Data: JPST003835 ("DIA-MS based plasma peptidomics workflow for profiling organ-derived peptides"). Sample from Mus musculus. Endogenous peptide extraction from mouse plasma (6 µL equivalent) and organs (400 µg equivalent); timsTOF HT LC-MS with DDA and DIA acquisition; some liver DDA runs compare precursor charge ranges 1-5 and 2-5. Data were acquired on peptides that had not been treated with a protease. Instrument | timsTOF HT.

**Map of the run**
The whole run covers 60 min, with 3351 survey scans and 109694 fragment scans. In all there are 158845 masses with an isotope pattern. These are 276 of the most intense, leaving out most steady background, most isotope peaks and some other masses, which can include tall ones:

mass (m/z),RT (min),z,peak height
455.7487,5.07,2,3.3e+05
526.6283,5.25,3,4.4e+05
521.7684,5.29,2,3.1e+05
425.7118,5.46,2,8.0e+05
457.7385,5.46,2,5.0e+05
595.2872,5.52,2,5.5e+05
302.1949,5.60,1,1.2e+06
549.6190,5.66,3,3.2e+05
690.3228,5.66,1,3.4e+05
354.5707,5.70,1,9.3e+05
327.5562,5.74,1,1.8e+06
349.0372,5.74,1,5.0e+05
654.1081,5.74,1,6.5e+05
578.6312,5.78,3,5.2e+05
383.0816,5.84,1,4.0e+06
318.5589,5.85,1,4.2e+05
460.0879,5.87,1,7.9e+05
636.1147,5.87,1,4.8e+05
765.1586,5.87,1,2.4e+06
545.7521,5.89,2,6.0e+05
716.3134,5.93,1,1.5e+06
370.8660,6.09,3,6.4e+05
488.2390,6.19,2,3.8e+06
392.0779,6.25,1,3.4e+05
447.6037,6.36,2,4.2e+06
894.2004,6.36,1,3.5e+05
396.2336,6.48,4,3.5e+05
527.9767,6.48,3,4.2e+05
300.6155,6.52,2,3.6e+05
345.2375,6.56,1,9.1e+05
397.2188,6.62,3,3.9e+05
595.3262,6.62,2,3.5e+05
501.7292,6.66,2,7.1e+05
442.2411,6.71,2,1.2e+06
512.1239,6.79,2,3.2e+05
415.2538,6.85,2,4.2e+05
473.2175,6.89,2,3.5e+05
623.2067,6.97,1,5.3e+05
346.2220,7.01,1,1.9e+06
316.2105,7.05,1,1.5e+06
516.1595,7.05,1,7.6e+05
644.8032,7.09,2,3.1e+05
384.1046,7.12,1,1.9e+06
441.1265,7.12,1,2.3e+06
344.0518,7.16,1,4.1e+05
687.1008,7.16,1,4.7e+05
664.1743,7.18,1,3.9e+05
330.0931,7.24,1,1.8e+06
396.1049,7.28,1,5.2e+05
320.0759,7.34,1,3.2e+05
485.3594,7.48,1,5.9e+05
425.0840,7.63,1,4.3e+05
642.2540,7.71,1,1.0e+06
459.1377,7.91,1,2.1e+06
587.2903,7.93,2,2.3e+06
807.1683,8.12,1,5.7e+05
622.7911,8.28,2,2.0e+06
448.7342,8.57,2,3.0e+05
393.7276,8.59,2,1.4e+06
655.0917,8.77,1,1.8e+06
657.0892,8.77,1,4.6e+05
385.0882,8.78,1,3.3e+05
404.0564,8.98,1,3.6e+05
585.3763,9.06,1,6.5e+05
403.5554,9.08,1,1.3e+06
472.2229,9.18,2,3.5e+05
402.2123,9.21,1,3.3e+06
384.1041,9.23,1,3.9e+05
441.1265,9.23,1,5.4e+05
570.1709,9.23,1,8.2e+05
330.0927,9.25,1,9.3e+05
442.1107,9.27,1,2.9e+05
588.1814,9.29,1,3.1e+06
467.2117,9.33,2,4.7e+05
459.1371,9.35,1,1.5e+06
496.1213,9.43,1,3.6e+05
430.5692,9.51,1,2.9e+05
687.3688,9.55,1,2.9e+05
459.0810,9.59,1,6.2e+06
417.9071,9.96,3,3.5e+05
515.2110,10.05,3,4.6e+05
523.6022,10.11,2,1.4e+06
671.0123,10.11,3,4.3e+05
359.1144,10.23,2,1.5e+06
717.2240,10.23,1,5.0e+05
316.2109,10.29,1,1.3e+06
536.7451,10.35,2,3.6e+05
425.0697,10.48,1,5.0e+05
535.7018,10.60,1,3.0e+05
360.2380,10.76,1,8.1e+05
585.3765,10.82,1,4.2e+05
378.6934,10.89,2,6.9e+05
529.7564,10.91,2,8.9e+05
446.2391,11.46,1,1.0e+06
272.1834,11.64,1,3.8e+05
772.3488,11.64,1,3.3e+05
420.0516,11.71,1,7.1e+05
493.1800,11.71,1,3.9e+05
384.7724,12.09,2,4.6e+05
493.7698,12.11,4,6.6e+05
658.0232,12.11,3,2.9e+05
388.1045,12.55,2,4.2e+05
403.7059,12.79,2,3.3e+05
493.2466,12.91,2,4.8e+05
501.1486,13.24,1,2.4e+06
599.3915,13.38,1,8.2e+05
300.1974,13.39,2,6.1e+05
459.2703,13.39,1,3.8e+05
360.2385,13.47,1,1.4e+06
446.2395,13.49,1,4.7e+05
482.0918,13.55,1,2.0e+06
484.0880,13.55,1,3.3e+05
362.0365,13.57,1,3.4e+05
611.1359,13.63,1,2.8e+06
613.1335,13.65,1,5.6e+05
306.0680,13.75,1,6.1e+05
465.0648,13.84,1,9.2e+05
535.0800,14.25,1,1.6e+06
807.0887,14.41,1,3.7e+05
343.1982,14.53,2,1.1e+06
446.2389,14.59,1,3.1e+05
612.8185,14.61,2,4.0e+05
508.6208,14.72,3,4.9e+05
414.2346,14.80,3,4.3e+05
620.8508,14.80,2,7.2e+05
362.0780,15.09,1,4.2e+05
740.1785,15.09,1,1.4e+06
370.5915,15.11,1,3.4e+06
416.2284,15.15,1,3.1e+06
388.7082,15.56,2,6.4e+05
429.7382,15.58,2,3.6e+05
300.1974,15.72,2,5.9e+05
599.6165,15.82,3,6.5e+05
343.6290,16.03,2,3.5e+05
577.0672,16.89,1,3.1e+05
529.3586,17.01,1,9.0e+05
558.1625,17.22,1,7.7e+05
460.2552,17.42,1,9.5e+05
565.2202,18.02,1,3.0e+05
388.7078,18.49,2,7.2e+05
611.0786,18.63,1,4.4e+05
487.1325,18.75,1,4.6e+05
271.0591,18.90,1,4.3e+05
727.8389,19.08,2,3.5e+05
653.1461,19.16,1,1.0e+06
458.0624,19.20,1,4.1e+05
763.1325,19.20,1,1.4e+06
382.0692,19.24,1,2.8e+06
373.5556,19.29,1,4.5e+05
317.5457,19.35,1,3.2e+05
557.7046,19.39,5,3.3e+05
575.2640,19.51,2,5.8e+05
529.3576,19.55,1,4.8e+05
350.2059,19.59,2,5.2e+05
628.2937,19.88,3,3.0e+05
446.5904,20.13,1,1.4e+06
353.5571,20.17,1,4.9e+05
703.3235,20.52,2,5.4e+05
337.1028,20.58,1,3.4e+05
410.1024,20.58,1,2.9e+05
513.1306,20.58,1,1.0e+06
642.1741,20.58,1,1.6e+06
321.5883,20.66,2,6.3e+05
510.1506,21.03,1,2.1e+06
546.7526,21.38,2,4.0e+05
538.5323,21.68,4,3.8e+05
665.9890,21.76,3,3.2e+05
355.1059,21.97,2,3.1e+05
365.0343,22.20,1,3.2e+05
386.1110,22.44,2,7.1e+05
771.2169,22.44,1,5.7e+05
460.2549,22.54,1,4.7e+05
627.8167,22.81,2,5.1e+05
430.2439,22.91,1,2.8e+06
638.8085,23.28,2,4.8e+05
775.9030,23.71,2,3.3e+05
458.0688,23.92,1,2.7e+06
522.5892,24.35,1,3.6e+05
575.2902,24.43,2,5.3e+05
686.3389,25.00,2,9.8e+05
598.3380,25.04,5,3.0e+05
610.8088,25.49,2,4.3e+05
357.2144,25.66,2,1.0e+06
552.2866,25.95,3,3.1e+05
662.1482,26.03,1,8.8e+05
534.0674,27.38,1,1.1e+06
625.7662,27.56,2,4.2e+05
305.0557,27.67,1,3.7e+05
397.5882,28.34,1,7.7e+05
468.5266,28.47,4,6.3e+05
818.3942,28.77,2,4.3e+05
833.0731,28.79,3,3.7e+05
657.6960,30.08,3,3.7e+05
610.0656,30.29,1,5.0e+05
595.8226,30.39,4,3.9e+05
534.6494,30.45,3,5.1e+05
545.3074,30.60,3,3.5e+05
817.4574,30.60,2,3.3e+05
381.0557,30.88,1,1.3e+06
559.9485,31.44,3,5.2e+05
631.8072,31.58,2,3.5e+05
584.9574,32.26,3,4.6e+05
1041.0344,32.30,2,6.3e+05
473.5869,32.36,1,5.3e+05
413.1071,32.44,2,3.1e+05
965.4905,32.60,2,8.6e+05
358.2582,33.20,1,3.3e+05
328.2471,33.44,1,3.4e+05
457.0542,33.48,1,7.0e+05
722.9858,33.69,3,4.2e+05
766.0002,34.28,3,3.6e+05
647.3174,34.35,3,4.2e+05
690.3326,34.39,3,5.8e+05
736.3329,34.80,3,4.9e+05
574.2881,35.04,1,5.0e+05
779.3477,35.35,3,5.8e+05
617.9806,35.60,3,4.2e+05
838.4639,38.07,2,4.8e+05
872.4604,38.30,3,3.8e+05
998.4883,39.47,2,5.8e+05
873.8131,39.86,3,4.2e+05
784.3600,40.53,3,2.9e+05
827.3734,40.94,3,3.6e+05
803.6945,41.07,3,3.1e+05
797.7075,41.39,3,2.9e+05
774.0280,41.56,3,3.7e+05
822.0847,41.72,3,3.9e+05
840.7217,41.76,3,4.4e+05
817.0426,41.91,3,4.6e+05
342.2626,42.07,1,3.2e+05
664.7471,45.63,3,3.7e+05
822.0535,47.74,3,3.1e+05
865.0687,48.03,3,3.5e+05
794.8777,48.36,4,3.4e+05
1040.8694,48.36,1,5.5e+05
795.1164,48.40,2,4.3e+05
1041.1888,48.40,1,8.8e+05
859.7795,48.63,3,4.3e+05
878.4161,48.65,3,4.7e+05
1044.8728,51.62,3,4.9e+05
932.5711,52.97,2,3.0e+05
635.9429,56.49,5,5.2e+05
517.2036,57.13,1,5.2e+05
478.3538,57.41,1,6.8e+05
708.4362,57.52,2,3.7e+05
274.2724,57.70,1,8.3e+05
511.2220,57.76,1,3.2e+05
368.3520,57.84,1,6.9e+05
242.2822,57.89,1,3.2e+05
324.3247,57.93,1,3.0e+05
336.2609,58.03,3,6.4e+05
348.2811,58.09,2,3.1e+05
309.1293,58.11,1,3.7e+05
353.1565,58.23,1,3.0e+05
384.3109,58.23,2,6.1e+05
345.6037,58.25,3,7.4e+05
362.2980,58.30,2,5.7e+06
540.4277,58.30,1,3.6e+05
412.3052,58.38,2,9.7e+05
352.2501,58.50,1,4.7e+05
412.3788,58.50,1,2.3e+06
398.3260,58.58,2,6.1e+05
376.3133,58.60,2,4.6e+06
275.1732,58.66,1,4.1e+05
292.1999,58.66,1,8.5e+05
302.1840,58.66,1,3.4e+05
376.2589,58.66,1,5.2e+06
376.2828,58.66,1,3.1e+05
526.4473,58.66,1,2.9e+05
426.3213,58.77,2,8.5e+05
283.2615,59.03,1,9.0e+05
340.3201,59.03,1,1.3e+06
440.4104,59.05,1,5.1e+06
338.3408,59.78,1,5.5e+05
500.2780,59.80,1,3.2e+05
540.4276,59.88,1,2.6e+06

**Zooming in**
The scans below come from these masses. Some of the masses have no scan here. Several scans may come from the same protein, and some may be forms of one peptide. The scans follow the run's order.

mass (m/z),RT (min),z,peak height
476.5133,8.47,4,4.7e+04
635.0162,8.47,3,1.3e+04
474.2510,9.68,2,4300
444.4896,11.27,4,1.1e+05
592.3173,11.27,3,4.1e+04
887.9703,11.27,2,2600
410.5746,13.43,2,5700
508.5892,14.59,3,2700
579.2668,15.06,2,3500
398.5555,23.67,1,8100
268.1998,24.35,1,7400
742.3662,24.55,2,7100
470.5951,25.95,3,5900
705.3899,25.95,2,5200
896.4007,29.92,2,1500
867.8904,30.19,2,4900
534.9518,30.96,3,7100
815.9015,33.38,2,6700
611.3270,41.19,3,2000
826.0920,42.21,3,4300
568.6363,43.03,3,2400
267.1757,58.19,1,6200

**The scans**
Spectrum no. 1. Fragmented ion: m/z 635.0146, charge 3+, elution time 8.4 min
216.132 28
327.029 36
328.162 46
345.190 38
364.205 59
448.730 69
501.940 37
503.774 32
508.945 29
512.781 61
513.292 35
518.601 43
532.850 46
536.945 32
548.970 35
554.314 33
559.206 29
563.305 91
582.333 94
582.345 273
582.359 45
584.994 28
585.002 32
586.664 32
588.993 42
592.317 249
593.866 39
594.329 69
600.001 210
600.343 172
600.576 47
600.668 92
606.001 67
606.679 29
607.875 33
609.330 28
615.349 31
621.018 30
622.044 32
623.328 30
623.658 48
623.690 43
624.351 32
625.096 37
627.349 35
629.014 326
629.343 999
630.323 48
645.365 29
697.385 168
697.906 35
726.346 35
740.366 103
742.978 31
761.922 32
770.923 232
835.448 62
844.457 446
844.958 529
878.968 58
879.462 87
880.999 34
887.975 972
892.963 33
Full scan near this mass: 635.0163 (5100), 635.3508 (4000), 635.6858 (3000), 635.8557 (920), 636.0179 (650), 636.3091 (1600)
Fragment assignments: 216.132 (b2+), 345.190 (b3-H2O+), 503.774 (b8-H2O++), 512.781 (b8++), 563.305 (y14+++), 582.345 (y10++), 592.317 (y15+++), 629.014 (precursor-H2O+++), 629.343 (precursor-NH3+++), 697.385 (y12++), 740.366 (b6+), 761.922 (y13-H2O++), 770.923 (y13++), 835.448 (y14-H2O++), 844.457 (y14++), 844.958 (y14++ iso1), 878.968 (y15-H2O++), 879.462 (y15-NH3++), 887.975 (y15++)
Possible sequences:
#1 KSFFTEKRPVNRAVHS | 90%
From: Transmembrane emp24 domain-containing protein 3 (Tmed3, Q78IS1)

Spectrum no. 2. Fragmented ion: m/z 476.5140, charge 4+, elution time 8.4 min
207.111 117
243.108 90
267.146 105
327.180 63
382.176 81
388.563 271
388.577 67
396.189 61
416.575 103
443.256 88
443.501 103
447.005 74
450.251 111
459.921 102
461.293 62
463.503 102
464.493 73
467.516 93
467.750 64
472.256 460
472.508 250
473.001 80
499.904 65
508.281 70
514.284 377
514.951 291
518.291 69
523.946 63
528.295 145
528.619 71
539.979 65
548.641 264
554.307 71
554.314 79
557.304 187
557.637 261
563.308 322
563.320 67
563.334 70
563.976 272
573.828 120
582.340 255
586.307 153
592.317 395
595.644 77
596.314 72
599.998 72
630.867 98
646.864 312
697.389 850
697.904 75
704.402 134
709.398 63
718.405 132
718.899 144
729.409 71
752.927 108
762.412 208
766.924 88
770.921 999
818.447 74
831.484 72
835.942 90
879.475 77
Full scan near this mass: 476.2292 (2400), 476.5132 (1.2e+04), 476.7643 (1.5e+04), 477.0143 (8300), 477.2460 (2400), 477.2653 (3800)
Same neutral mass as scan 1, in a different charge state and at about the same time. Shared peaks include that scan's y10++, y12++, y13++, y14+++ and y15+++.
Fragment assignments: 207.111 (y4++), 243.108 (y2+), 382.176 (internal SFF), 388.563 (y10+++), 396.189 (internal FFT), 472.256 (precursor-NH3++++), 472.508 (precursor-NH3++++ iso1), 514.284 (y13+++), 518.291 (y9++), 554.314 (b14+++), 563.308 (y14+++), 573.828 (y10-NH3++), 582.340 (y10++), 592.317 (y15+++), 599.998 (b15+++), 646.864 (y11++), 697.389 (y12++), 762.412 (y13-NH3++), 770.921 (y13++), 835.942 (y14-NH3++), 879.475 (y8+)
Possible sequences:
#1 KSFFTEKRPVNRAVHS | 99%
From: Transmembrane emp24 domain-containing protein 3 (Tmed3, Q78IS1)

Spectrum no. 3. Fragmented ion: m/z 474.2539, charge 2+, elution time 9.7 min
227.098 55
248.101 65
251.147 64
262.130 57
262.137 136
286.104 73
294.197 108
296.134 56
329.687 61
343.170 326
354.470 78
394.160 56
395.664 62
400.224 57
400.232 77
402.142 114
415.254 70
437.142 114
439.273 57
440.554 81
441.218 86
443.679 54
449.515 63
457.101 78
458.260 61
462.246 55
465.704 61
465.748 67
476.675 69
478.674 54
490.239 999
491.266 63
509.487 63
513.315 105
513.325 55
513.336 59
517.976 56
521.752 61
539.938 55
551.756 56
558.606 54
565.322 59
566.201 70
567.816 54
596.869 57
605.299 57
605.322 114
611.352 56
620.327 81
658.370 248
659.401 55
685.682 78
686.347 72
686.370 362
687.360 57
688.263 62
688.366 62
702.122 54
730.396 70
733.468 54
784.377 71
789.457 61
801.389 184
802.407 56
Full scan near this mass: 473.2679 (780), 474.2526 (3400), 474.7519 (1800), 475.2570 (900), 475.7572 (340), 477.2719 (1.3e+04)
Fragment assignments: 262.137 (y2+), 343.170 (b3+), 458.260 (y4+), 462.246 (a4+), 490.239 (b4+), 605.322 (y5+), 686.370 (b6+), 784.377 (b7-NH3+), 801.389 (b7+)
Possible sequences:
#1 RADFPVDK | 75%
From: Protein disulfide-isomerase A2 (Pdia2, D3Z6P0), if the peptide is right

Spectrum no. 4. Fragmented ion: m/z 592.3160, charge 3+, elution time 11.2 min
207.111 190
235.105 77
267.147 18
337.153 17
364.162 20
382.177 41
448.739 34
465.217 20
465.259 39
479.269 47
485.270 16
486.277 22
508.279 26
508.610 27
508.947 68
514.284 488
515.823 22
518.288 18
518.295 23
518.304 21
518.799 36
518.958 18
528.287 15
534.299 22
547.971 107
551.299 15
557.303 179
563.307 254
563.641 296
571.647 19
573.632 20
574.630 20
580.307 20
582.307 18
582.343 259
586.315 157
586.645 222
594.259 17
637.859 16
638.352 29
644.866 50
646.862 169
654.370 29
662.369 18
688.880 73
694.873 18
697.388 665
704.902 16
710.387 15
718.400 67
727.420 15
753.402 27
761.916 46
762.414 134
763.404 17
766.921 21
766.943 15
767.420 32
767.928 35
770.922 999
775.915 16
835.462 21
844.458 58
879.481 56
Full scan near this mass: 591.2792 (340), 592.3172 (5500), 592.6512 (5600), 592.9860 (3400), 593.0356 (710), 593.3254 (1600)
Relative to scan 1, the neutral mass is about 128.10 Da lighter. Recurring here: that scan's y10++, y12++, y13++, y14++ and y14+++. Shifted by that mass, divided by the ion's charge: that scan's b8++ to 448.739 (b7++ here).
Fragment assignments: 207.111 (y4++), 235.105 (b2+), 364.162 (b3-H2O+), 382.177 (b3+), 448.739 (b7++), 465.217 (b4-H2O+), 465.259 (y12+++), 514.284 (y13+++), 518.295 (y9++), 563.307 (y14+++), 563.641 (y14+++ iso1), 582.343 (y10++), 586.315 (precursor-H2O+++), 586.645 (precursor-NH3+++), 594.259 (b5-H2O+), 637.859 (y11-H2O++), 638.352 (y11-NH3++), 646.862 (y11++), 688.880 (y12-NH3++), 697.388 (y12++), 761.916 (y13-H2O++), 762.414 (y13-NH3++), 766.921 (b13++), 767.420 (b13++ iso1), 767.928 (b13++ iso2), 770.922 (y13++), 844.458 (y14++), 879.481 (y8+)
Possible sequences:
#1 SFFTEKRPVNRAVHS | 99%
From: Transmembrane emp24 domain-containing protein 3 (Tmed3, Q78IS1)

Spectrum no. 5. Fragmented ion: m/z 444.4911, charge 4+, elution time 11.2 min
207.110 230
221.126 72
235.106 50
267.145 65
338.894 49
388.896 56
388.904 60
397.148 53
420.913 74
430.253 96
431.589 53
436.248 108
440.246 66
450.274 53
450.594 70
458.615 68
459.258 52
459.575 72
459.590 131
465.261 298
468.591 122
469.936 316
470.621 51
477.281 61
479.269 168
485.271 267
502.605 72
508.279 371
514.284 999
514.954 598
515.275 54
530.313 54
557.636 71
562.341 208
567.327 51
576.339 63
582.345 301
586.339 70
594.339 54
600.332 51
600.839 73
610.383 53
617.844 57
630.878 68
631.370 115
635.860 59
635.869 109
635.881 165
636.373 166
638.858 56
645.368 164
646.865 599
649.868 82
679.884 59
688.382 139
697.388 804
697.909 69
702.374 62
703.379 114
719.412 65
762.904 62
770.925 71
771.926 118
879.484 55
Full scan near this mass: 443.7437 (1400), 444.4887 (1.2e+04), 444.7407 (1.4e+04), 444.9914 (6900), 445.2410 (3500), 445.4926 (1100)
Same neutral mass as scan 4, in a different charge state and at about the same time. Shared peaks include scan 4's y4++, y8+, y10++, y11++, y12++, y12+++, y13++ and y13+++.
Fragment assignments: 207.110 (y4++), 235.106 (b2+), 440.246 (y8++), 465.261 (y12+++), 514.284 (y13+++), 582.345 (y10++), 646.865 (y11++), 688.382 (y12-H2O++), 697.388 (y12++), 770.925 (y13++), 879.484 (y8+)
Possible sequences:
#1 SFFTEKRPVNRAVHS | 90%
From: Transmembrane emp24 domain-containing protein 3 (Tmed3, Q78IS1)

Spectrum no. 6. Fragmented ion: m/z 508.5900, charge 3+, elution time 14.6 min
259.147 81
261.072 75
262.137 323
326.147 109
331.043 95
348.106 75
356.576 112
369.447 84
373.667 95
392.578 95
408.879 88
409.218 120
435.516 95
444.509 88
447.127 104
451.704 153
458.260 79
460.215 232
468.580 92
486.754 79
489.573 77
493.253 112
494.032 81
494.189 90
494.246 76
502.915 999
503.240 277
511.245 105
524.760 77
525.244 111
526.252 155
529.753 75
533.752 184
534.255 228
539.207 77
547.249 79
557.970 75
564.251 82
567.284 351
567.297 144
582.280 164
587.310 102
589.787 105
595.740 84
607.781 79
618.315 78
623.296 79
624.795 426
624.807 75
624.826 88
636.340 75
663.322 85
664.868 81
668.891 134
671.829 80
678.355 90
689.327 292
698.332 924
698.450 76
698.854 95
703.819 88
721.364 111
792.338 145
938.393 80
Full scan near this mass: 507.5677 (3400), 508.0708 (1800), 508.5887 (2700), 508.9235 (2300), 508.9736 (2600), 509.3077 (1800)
Fragment assignments: 259.147 (b2-NH3+), 262.137 (y2+), 451.704 (b8-NH3++), 458.260 (y4+), 460.215 (b8++), 494.246 (y9-NH3++), 502.915 (precursor-NH3+++), 525.244 (b9-NH3++), 533.752 (b9++), 534.255 (b9++ iso1), 567.284 (y10++), 582.280 (b10++), 623.296 (b11-NH3++), 624.795 (y11++), 689.327 (b12++), 698.332 (y12++)
Possible sequences:
#1 KFDEGRADFPVDK | 99%
From: Protein disulfide-isomerase A2 (Pdia2, D3Z6P0)

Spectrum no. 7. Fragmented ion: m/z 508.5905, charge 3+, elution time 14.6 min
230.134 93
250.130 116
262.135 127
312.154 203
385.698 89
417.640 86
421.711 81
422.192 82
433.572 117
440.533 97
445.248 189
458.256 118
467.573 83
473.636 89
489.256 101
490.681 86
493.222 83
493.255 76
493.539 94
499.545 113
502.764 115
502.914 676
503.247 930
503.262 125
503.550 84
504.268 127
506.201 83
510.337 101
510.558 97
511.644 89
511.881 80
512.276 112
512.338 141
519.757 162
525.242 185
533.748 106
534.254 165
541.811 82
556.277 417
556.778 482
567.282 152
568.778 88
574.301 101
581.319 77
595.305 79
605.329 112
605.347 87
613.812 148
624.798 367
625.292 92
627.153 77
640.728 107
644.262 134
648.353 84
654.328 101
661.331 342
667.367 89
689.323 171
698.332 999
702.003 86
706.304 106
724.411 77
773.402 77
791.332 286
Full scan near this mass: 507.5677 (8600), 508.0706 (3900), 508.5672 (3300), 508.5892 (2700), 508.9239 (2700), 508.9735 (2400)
The same precursor as scan 6 and at about the same time. The peaks in common include that scan's b9++, b12++, y2+, y4+, y10++, y11++ and y12++.
Fragment assignments: 262.135 (y2+), 312.154 (internal PVD), 458.256 (y4+), 502.764 (y9++), 502.914 (precursor-NH3+++), 503.247 (precursor-NH3+++ iso1), 503.262 (y9++ iso1), 525.242 (b9-NH3++), 533.748 (b9++), 567.282 (y10++), 605.329 (y5+), 624.798 (y11++), 689.323 (b12++), 698.332 (y12++)
Possible sequences:
#1 KFDEGRADFPVDK | 99%
From: Protein disulfide-isomerase A2 (Pdia2, D3Z6P0)

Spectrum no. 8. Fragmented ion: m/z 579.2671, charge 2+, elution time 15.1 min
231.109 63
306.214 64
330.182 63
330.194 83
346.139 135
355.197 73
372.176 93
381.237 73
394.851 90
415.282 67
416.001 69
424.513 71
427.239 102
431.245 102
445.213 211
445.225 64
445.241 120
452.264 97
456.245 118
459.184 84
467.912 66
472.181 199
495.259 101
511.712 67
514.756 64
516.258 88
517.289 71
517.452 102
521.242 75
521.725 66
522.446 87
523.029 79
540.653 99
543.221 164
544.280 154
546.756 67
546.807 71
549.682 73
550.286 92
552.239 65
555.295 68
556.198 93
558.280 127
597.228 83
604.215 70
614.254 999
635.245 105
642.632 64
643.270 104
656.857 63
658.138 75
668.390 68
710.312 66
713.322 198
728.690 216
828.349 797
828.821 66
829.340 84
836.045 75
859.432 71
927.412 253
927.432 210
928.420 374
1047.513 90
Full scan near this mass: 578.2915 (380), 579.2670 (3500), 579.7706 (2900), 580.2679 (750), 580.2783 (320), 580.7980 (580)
Fragment assignments: 330.182 (b3+), 445.213 (b4+), 472.181 (y4+), 543.221 (y5+), 544.280 (b5+), 597.228 (y6-NH3+), 614.254 (y6+), 713.322 (y7+), 828.349 (y8+), 927.412 (y9+)
Possible sequences:
#1 VMVDVAADNSH | 98%
From: Protein disulfide-isomerase A2 (Pdia2, D3Z6P0)

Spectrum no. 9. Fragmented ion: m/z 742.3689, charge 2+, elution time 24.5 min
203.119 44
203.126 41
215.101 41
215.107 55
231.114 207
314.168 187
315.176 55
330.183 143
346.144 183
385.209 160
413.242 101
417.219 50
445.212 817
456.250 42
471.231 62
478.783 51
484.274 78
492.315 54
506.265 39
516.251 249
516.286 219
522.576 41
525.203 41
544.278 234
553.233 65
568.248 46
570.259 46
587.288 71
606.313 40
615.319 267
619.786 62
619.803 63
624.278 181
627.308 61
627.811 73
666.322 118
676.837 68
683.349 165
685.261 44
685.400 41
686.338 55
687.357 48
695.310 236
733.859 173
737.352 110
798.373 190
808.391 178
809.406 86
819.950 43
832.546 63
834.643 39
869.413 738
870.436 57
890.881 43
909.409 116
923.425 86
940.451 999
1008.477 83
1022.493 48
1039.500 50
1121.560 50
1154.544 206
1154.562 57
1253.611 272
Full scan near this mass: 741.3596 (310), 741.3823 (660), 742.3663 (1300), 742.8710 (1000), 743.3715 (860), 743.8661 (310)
Against scan 8, this peptide measures about 326.20 Da heavier. Shared peaks include scan 8's b3+, b4+ and b5+. Shifted by that mass: scan 8's y4+ to 798.373 (y7+ here), y5+ to 869.413 (y8+ here), y6+ to 940.451 (y9+ here), y8+ to 1154.544 (y11+ here), y9+ to 1253.611 (y12+ here).
Fragment assignments: 203.119 (a2+), 215.101 (internal VD), 231.114 (b2+), 314.168 (internal VDV), 330.183 (b3+), 346.144 (internal MVD), 385.209 (internal VDVA), 417.219 (a4+), 445.212 (b4+), 516.286 (a5+), 544.278 (b5+), 570.259 (b11++), 615.319 (b6+), 619.803 (b12++), 627.308 (y12++), 627.811 (y12++ iso1), 666.322 (y6-NH3+), 683.349 (y6+), 733.859 (precursor-NH3++), 798.373 (y7+), 869.413 (y8+), 923.425 (y9-NH3+), 940.451 (y9+), 1022.493 (y10-NH3+), 1039.500 (y10+), 1154.544 (y11+), 1253.611 (y12+)
Possible sequences:
#1 VMVDVAADNSHVLN | 99%
From: Protein disulfide-isomerase A2 (Pdia2, D3Z6P0)

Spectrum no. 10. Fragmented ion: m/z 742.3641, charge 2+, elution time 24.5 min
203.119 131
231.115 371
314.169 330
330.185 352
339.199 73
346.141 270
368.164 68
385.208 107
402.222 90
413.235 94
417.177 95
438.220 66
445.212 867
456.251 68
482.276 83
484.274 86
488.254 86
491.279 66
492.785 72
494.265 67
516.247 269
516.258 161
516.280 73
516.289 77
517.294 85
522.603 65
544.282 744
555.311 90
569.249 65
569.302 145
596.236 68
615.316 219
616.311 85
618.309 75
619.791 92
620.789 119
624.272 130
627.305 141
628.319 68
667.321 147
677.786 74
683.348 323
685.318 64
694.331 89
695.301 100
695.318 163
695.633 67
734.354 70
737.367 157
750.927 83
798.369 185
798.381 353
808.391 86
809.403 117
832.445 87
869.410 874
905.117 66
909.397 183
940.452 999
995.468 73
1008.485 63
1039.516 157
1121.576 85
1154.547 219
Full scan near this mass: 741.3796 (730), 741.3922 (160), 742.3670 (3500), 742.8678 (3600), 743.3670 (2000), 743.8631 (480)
The same precursor as scan 9 and at about the same time. Shared peaks include that scan's b12++, y6+, y7+, y8+, y9+, y10+, y11+ and y12++.
Fragment assignments: 203.119 (a2+), 231.115 (b2+), 314.169 (internal VDV), 330.185 (b3+), 346.141 (internal MVD), 385.208 (internal VDVA), 445.212 (b4+), 482.276 (y4+), 544.282 (b5+), 569.302 (y5+), 615.316 (b6+), 618.309 (y12-H2O++), 619.791 (b12++), 627.305 (y12++), 667.321 (b13-H2O++), 683.348 (y6+), 798.369 (y7+), 869.410 (y8+), 940.452 (y9+), 1039.516 (y10+), 1154.547 (y11+)
Possible sequences:
#1 VMVDVAADNSHVLN | 99%
From: Protein disulfide-isomerase A2 (Pdia2, D3Z6P0)

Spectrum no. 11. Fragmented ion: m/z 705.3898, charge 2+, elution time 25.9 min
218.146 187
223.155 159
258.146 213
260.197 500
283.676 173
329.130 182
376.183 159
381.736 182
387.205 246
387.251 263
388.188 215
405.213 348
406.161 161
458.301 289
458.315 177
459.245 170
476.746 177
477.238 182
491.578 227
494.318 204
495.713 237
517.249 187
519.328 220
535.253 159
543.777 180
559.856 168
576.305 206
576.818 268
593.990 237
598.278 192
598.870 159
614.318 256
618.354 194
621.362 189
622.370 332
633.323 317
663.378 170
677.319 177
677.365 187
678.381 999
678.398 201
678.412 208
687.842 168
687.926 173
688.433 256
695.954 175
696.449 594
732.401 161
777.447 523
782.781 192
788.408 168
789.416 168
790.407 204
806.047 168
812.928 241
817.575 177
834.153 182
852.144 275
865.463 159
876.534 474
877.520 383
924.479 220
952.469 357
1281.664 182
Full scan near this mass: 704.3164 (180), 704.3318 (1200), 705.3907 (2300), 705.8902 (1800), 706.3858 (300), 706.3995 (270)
Fragment assignments: 258.146 (b2+), 260.197 (y2+), 387.205 (b3-H2O+), 388.188 (b3-NH3+), 405.213 (b3+), 406.161 (internal EFE), 458.301 (y4+), 476.746 (b8++), 576.818 (y10++), 621.362 (y5+), 633.323 (b5+), 678.381 (y6+), 732.401 (b6+), 777.447 (y7+), 789.416 (b7+), 876.534 (y8+), 924.479 (a8+), 952.469 (b8+), 1281.664 (y11+)
Possible sequences:
#1 KEFEVVGYPTLK | 99%
From: Protein disulfide-isomerase A2 (Pdia2, D3Z6P0)

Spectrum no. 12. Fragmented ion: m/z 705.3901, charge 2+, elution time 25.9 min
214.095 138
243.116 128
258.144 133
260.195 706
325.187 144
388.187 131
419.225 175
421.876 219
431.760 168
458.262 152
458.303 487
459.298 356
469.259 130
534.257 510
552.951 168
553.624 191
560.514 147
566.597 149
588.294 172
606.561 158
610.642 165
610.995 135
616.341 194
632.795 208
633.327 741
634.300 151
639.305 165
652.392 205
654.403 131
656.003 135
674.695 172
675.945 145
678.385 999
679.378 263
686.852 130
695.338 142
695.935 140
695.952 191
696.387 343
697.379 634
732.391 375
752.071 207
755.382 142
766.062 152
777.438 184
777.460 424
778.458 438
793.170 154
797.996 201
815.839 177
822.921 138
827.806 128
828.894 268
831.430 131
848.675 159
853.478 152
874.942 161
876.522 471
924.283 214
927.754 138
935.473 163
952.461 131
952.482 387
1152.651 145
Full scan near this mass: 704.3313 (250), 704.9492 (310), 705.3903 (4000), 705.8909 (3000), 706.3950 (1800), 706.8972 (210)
The same precursor as scan 11 and at about the same time. Shared peaks include scan 11's b5+, b6+, b8+, y2+, y4+, y6+, y7+ and y8+.
Fragment assignments: 258.144 (b2+), 260.195 (y2+), 388.187 (b3-NH3+), 458.303 (y4+), 534.257 (b4+), 633.327 (b5+), 678.385 (y6+), 696.387 (precursor-H2O++), 732.391 (b6+), 777.460 (y7+), 876.522 (y8+), 952.482 (b8+), 1152.651 (y10+)
Possible sequences:
#1 KEFEVVGYPTLK | 99%
From: Protein disulfide-isomerase A2 (Pdia2, D3Z6P0)

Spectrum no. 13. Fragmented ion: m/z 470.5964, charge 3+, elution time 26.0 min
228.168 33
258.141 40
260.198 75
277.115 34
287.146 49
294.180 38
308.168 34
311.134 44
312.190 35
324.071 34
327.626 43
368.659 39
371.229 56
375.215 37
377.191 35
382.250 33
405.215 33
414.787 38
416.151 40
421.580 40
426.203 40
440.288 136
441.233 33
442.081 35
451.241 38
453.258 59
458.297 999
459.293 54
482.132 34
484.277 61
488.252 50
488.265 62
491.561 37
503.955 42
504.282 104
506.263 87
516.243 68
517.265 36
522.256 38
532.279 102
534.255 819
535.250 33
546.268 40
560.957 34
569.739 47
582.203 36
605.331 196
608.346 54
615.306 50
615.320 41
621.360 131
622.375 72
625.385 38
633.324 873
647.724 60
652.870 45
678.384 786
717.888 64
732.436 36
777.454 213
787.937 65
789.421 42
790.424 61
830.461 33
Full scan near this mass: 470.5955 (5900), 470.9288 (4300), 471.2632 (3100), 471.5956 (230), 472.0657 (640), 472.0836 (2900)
Same neutral mass as scan 12, in a different charge state and at about the same time. Recurring here: scan 12's b2+, b4+, b5+, y2+, y4+, y6+ and y7+.
Fragment assignments: 258.141 (b2+), 260.198 (y2+), 294.180 (internal PTL-H2O), 312.190 (internal PTL), 405.215 (b3+), 440.288 (y4-H2O+), 458.297 (y4+), 506.263 (a4+), 516.243 (b4-H2O+), 534.255 (b4+), 605.331 (a5+), 615.320 (b5-H2O+), 621.360 (y5+), 633.324 (b5+), 678.384 (y6+), 777.454 (y7+), 789.421 (b7+)
Possible sequences:
#1 KEFEVVGYPTLK | 99%
From: Protein disulfide-isomerase A2 (Pdia2, D3Z6P0)

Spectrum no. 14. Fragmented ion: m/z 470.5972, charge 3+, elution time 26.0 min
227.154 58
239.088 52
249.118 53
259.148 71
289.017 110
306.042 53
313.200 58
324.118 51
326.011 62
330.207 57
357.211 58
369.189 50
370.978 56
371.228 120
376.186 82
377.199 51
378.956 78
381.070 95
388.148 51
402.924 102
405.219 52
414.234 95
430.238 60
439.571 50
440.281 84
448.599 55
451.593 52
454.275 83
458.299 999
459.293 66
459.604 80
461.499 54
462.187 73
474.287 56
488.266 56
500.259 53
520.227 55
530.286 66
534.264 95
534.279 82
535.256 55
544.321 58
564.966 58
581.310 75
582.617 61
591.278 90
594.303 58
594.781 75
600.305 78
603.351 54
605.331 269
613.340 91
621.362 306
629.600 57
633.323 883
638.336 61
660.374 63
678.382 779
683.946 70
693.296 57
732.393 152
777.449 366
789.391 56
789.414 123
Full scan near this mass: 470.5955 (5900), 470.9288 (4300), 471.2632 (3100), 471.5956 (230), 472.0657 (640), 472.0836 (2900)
Same precursor as scan 13 and at about the same time. Shared peaks include scan 13's b3+, b4+, b5+, b7+, y4+, y5+, y6+ and y7+.
Fragment assignments: 376.186 (internal FEV), 405.219 (b3+), 440.281 (y4-H2O+), 458.299 (y4+), 534.264 (b4+), 603.351 (y5-H2O+), 605.331 (a5+), 621.362 (y5+), 633.323 (b5+), 660.374 (y6-H2O+), 678.382 (y6+), 732.393 (b6+), 777.449 (y7+), 789.414 (b7+)
Possible sequences:
#1 KEFEVVGYPTLK | 99%
From: Protein disulfide-isomerase A2 (Pdia2, D3Z6P0)

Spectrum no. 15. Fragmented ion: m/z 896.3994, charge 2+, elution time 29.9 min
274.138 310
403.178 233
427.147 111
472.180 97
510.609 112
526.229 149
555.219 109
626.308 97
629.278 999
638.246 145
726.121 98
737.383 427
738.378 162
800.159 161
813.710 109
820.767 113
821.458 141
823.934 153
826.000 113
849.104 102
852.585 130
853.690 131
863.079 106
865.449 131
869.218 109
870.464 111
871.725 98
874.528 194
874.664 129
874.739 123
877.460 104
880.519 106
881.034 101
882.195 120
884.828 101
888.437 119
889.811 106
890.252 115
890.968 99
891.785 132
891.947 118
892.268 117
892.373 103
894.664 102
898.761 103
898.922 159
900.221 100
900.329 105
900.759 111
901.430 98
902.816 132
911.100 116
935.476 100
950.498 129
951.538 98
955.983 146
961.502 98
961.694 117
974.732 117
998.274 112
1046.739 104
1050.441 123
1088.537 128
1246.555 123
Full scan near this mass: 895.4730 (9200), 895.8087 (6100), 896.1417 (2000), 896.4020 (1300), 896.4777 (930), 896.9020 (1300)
Fragment assignments: 274.138 (y3+), 403.178 (y4+), 427.147 (b4+), 629.278 (y6+), 638.246 (b7+), 1050.441 (b11+)
Possible sequences:
#1 [-17.0265]-QGEEPGGPSEVLPEEPTG | 90%
From: Protein disulfide-isomerase A2 (Pdia2, D3Z6P0)

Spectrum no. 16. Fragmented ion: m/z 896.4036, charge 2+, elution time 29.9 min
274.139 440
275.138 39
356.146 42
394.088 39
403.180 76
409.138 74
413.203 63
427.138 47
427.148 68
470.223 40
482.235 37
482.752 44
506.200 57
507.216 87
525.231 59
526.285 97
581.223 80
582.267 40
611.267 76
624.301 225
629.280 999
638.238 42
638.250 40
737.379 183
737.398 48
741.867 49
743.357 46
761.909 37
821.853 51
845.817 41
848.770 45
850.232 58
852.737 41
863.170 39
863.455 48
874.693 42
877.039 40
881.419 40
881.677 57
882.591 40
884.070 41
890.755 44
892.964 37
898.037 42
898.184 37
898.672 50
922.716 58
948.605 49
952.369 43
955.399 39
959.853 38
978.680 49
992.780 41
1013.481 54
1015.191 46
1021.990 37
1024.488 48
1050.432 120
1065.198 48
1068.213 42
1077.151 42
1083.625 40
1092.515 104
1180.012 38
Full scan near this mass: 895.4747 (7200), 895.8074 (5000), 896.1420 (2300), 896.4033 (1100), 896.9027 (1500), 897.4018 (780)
The same precursor as scan 15 and at about the same time. Shared peaks include scan 15's b4+, b7+, b11+, y3+, y4+ and y6+.
Fragment assignments: 274.139 (y3+), 356.146 (internal EEP), 403.180 (y4+), 409.138 (b4-H2O+), 413.203 (internal PSEV), 427.148 (b4+), 525.231 (internal PGGPSE), 526.285 (internal PSEVL), 581.223 (b6+), 611.267 (y6-H2O+), 629.280 (y6+), 638.238 (b7+), 1050.432 (b11+)
Possible sequences:
#1 [-17.0265]-QGEEPGGPSEVLPEEPTG | 90%
From: Protein disulfide-isomerase A2 (Pdia2, D3Z6P0)

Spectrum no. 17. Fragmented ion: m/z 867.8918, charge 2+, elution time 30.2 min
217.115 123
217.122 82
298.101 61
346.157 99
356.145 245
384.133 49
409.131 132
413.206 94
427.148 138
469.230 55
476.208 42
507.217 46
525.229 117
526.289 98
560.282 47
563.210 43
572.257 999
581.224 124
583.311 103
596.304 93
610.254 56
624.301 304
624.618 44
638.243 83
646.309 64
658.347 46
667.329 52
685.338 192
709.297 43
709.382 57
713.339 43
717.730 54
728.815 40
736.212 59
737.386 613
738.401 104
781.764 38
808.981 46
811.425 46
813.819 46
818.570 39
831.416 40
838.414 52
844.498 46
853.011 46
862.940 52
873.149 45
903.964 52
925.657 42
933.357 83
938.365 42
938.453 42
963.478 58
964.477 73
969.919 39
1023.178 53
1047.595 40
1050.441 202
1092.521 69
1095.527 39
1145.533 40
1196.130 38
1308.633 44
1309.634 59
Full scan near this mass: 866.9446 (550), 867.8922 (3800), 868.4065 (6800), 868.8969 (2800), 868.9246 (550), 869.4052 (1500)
Relative to scan 15, this peptide measures about 57.02 Da lighter. Shared peaks include scan 15's b4+, b7+ and b11+. Moved by the same mass: that scan's y4+ to 346.157 (y3+ here), y6+ to 572.257 (y5+ here).
Fragment assignments: 217.115 (y2+), 298.101 (b3+), 346.157 (y3+), 356.145 (internal EEP), 409.131 (b4-H2O+), 413.206 (internal PSEV), 427.148 (b4+), 469.230 (internal LPEE), 525.229 (internal PGGPSE), 526.289 (internal PSEVL), 563.210 (b6-H2O+), 572.257 (y5+), 581.224 (b6+), 638.243 (b7+), 667.329 (y6-H2O+), 685.338 (y6+), 933.357 (b10-H2O+), 1050.441 (b11+), 1145.533 (b12-H2O+), 1308.633 (y13+), 1309.634 (y13+ iso1)
Possible sequences:
#1 [-17.0265]-QGEEPGGPSEVLPEEPT | 99%
From: Protein disulfide-isomerase A2 (Pdia2, D3Z6P0)

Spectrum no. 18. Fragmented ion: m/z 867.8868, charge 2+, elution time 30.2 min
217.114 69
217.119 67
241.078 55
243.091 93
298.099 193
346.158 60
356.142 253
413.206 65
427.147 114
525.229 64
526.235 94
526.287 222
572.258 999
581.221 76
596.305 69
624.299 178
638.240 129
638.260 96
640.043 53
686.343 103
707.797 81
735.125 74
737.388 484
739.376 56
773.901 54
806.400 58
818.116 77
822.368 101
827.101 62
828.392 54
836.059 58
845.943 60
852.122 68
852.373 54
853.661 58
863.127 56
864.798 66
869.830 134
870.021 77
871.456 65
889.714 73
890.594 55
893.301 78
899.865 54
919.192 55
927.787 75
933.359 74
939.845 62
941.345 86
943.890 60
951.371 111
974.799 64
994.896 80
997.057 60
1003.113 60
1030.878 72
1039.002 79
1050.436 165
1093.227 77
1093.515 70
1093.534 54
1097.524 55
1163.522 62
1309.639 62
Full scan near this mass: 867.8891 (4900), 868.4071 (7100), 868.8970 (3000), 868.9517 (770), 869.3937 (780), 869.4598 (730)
Same precursor as scan 17 and at about the same time. Shared peaks include that scan's b3+, b4+, b6+, b7+, b11+, y2+, y3+ and y5+.
Fragment assignments: 217.119 (y2+), 298.099 (b3+), 346.158 (y3+), 413.206 (internal PSEV), 427.147 (b4+), 525.229 (internal PGGPSE), 526.287 (internal PSEVL), 572.258 (y5+), 581.221 (b6+), 638.240 (b7+), 933.359 (b10-H2O+), 951.371 (b10+), 1050.436 (b11+), 1097.524 (y10+), 1163.522 (b12+)
Possible sequences:
#1 [-17.0265]-QGEEPGGPSEVLPEEPT | 99%
From: Protein disulfide-isomerase A2 (Pdia2, D3Z6P0)

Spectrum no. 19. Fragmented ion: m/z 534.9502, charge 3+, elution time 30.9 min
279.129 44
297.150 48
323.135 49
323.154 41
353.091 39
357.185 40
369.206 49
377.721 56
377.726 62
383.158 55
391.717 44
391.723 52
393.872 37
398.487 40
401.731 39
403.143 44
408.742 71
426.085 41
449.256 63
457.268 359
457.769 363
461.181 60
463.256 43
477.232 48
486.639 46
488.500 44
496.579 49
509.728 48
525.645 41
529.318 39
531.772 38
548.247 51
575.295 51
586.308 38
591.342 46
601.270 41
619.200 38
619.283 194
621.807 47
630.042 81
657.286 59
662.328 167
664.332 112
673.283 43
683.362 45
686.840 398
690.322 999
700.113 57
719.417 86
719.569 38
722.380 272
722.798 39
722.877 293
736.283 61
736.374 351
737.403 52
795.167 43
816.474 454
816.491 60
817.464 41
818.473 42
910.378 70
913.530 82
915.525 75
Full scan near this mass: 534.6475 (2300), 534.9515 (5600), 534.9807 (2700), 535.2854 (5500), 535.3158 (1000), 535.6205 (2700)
Fragment assignments: 357.185 (internal REA), 408.742 (y7++), 457.268 (y8++), 457.769 (y8++ iso1), 548.247 (b4+), 586.308 (internal PFRGQ), 601.270 (b5-H2O+), 619.283 (b5+), 662.328 (a6+), 683.362 (internal PPFRGQ), 686.840 (b12++), 690.322 (b6+), 719.417 (y6+), 736.374 (b13++), 816.474 (y7+), 913.530 (y8+)
Possible sequences:
#1 DFREAAPPFRGQVL | 99%
From: Protein disulfide-isomerase A2 (Pdia2, D3Z6P0)

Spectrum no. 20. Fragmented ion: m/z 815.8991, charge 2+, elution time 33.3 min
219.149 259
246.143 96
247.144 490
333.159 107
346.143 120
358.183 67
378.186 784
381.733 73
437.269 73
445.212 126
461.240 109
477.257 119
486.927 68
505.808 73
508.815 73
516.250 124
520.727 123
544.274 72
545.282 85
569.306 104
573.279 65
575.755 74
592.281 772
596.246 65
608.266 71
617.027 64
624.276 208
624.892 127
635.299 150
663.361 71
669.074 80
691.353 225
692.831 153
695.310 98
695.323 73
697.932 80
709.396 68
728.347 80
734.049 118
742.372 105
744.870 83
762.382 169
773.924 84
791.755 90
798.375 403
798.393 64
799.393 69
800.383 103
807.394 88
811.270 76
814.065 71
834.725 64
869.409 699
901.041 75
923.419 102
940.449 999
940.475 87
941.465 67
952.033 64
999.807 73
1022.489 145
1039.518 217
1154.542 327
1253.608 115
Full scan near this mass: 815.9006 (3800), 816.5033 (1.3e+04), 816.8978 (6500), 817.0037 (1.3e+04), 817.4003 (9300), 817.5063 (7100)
Against scan 9, this peptide measures about 147.06 Da heavier. Recurring here: scan 9's y7+, y8+, y9+, y10+, y11+ and y12+. Moved by the same mass: that scan's b4+ to 592.281 (b5+ here), b5+ to 691.353 (b6+ here), b6+ to 762.382 (b7+ here).
Fragment assignments: 219.149 (a2+), 246.143 (y2+), 247.144 (b2+), 346.143 (internal MVD), 378.186 (b3+), 445.212 (internal VMVD), 477.257 (b4+), 569.306 (y5+), 592.281 (b5+), 691.353 (b6+), 692.831 (y13++), 742.372 (y14++), 762.382 (b7+), 798.375 (y7+), 807.394 (precursor-NH3++), 869.409 (y8+), 923.419 (y9-NH3+), 940.449 (y9+), 1022.489 (y10-NH3+), 1039.518 (y10+), 1154.542 (y11+), 1253.608 (y12+)
Possible sequences:
#1 FVMVDVAADNSHVLN | 99%
From: Protein disulfide-isomerase A2 (Pdia2, D3Z6P0)

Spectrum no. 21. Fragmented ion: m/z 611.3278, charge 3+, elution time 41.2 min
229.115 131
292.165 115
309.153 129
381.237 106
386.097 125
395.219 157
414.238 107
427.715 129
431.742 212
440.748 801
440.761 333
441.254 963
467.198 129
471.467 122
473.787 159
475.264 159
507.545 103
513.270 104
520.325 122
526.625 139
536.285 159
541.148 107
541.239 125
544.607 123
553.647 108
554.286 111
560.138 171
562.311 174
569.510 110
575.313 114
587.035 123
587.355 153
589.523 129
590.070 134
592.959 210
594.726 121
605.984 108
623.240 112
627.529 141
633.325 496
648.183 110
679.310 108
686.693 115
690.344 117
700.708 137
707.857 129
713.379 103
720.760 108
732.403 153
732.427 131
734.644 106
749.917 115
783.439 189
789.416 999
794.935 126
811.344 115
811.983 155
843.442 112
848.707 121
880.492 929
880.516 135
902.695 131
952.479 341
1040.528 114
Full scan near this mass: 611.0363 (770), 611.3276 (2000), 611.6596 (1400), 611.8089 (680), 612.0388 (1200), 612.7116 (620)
Against scan 14, the neutral mass is about 422.19 Da heavier. Recurring here: scan 14's b5+ and b7+. Moved by the same mass: scan 14's y4+ to 880.492 (y7+ here).
Fragment assignments: 431.742 (y7-H2O++), 440.748 (y7++), 513.270 (y8-H2O++), 587.355 (internal PTLKF), 633.325 (b5+), 783.439 (y6+), 789.416 (b7+), 843.442 (b14++), 880.492 (y7+), 952.479 (b8+)
Possible sequences:
#1 KEFEVVGYPTLKFFQ | 90%
From: Protein disulfide-isomerase A2 (Pdia2, D3Z6P0)

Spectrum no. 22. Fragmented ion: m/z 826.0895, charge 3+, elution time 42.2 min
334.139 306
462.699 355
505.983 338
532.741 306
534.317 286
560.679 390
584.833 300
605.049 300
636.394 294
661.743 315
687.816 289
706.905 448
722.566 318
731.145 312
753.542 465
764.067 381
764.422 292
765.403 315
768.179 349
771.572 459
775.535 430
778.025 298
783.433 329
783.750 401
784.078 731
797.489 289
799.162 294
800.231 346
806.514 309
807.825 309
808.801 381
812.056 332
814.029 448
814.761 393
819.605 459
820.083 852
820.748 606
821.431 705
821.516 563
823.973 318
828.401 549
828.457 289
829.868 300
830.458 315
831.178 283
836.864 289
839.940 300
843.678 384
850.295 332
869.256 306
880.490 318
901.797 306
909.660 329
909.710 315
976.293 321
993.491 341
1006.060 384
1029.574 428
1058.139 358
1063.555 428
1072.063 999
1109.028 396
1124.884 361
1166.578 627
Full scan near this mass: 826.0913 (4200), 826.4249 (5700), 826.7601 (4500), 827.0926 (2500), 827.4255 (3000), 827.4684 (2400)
Fragment assignments: 334.139 (b3+), 532.741 (b10++), 534.317 (y8++), 584.833 (y9++), 706.905 (y11++), 764.067 (y19+++), 820.083 (precursor-H2O+++), 1063.555 (y18-NH3++), 1072.063 (y18++), 1109.028 (b19++)
Possible sequences:
#1 [+42.0106]-SGFSSEERAAPFTLEYRVFLK | 90%
From: Inorganic pyrophosphatase (Ppa1, Q9D819)

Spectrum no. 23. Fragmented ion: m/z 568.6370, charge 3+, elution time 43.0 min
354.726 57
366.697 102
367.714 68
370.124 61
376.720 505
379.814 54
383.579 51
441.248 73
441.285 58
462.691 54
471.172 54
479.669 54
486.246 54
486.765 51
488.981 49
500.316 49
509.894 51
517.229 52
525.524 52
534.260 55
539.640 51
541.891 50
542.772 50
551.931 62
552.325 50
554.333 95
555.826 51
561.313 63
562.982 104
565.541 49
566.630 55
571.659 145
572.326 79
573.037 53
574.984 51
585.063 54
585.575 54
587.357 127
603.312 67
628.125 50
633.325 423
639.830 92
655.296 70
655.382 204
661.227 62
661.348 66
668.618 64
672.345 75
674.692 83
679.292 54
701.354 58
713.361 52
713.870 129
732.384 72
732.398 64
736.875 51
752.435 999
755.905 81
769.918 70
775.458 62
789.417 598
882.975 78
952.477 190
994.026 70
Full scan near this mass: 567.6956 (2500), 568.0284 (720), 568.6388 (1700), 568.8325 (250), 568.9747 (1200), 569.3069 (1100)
Against scan 21, the neutral mass is about 128.07 Da lighter. Shared peaks include that scan's b5+, b7+ and b8+. Shifted by that mass, divided by the ion's charge: scan 21's y6+ to 655.382 (y5+ here), y7+ to 752.435 (y6+ here), y7++ to 376.720 (y6++ here).
Fragment assignments: 366.697 (b6++), 367.714 (y6-H2O++), 376.720 (y6++), 441.248 (y3+), 486.765 (y8++), 517.229 (b4-NH3+), 534.260 (b4+), 554.333 (y4+), 587.357 (internal PTLKF), 633.325 (b5+), 655.382 (y5+), 732.398 (b6+), 752.435 (y6+), 769.918 (b13++), 789.417 (b7+), 952.477 (b8+)
Possible sequences:
#1 KEFEVVGYPTLKFF | 99%
From: Protein disulfide-isomerase A2 (Pdia2, D3Z6P0)

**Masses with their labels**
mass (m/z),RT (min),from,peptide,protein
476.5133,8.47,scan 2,KSFFTEKRPVNRAVHS,Tmed3
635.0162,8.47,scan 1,KSFFTEKRPVNRAVHS,Tmed3
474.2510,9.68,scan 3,RADFPVDK (uncertain),"Pdia2, if the peptide is right"
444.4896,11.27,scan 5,SFFTEKRPVNRAVHS,Tmed3
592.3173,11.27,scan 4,SFFTEKRPVNRAVHS,Tmed3
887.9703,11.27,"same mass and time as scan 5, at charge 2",SFFTEKRPVNRAVHS,Tmed3
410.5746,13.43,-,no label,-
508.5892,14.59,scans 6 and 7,KFDEGRADFPVDK,Pdia2
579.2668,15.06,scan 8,VMVDVAADNSH,Pdia2
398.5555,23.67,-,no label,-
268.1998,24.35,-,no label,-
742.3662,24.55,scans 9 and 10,VMVDVAADNSHVLN,Pdia2
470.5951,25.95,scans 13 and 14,KEFEVVGYPTLK,Pdia2
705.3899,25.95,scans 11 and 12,KEFEVVGYPTLK,Pdia2
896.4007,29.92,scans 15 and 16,[-17.0265]-QGEEPGGPSEVLPEEPTG,Pdia2
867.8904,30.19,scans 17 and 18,[-17.0265]-QGEEPGGPSEVLPEEPT,Pdia2
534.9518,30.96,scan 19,DFREAAPPFRGQVL,Pdia2
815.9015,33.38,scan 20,FVMVDVAADNSHVLN,Pdia2
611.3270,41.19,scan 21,KEFEVVGYPTLKFFQ,Pdia2
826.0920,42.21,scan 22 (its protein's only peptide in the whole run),[+42.0106]-SGFSSEERAAPFTLEYRVFLK,Ppa1 (rests on one peptide)
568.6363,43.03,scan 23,KEFEVVGYPTLKFF,Pdia2
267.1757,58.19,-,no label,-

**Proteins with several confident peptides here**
- Scans 1, 2, 4 and 5: 2 peptides of Transmembrane emp24 domain-containing protein 3 (Tmed3, Q78IS1). These scans cover residues 206-221 of its 221 residues.
- Scans 6, 7, 8, 9, 10, 11, 12, 13, 14, 15, 16, 17, 18, 19, 20, 21 and 23: 10 peptides of Protein disulfide-isomerase A2 (Pdia2, D3Z6P0). These scans cover residues 21-38, 113-127, 229-241 and 299-327 of its 527 residues. Scan 3 may belong here too.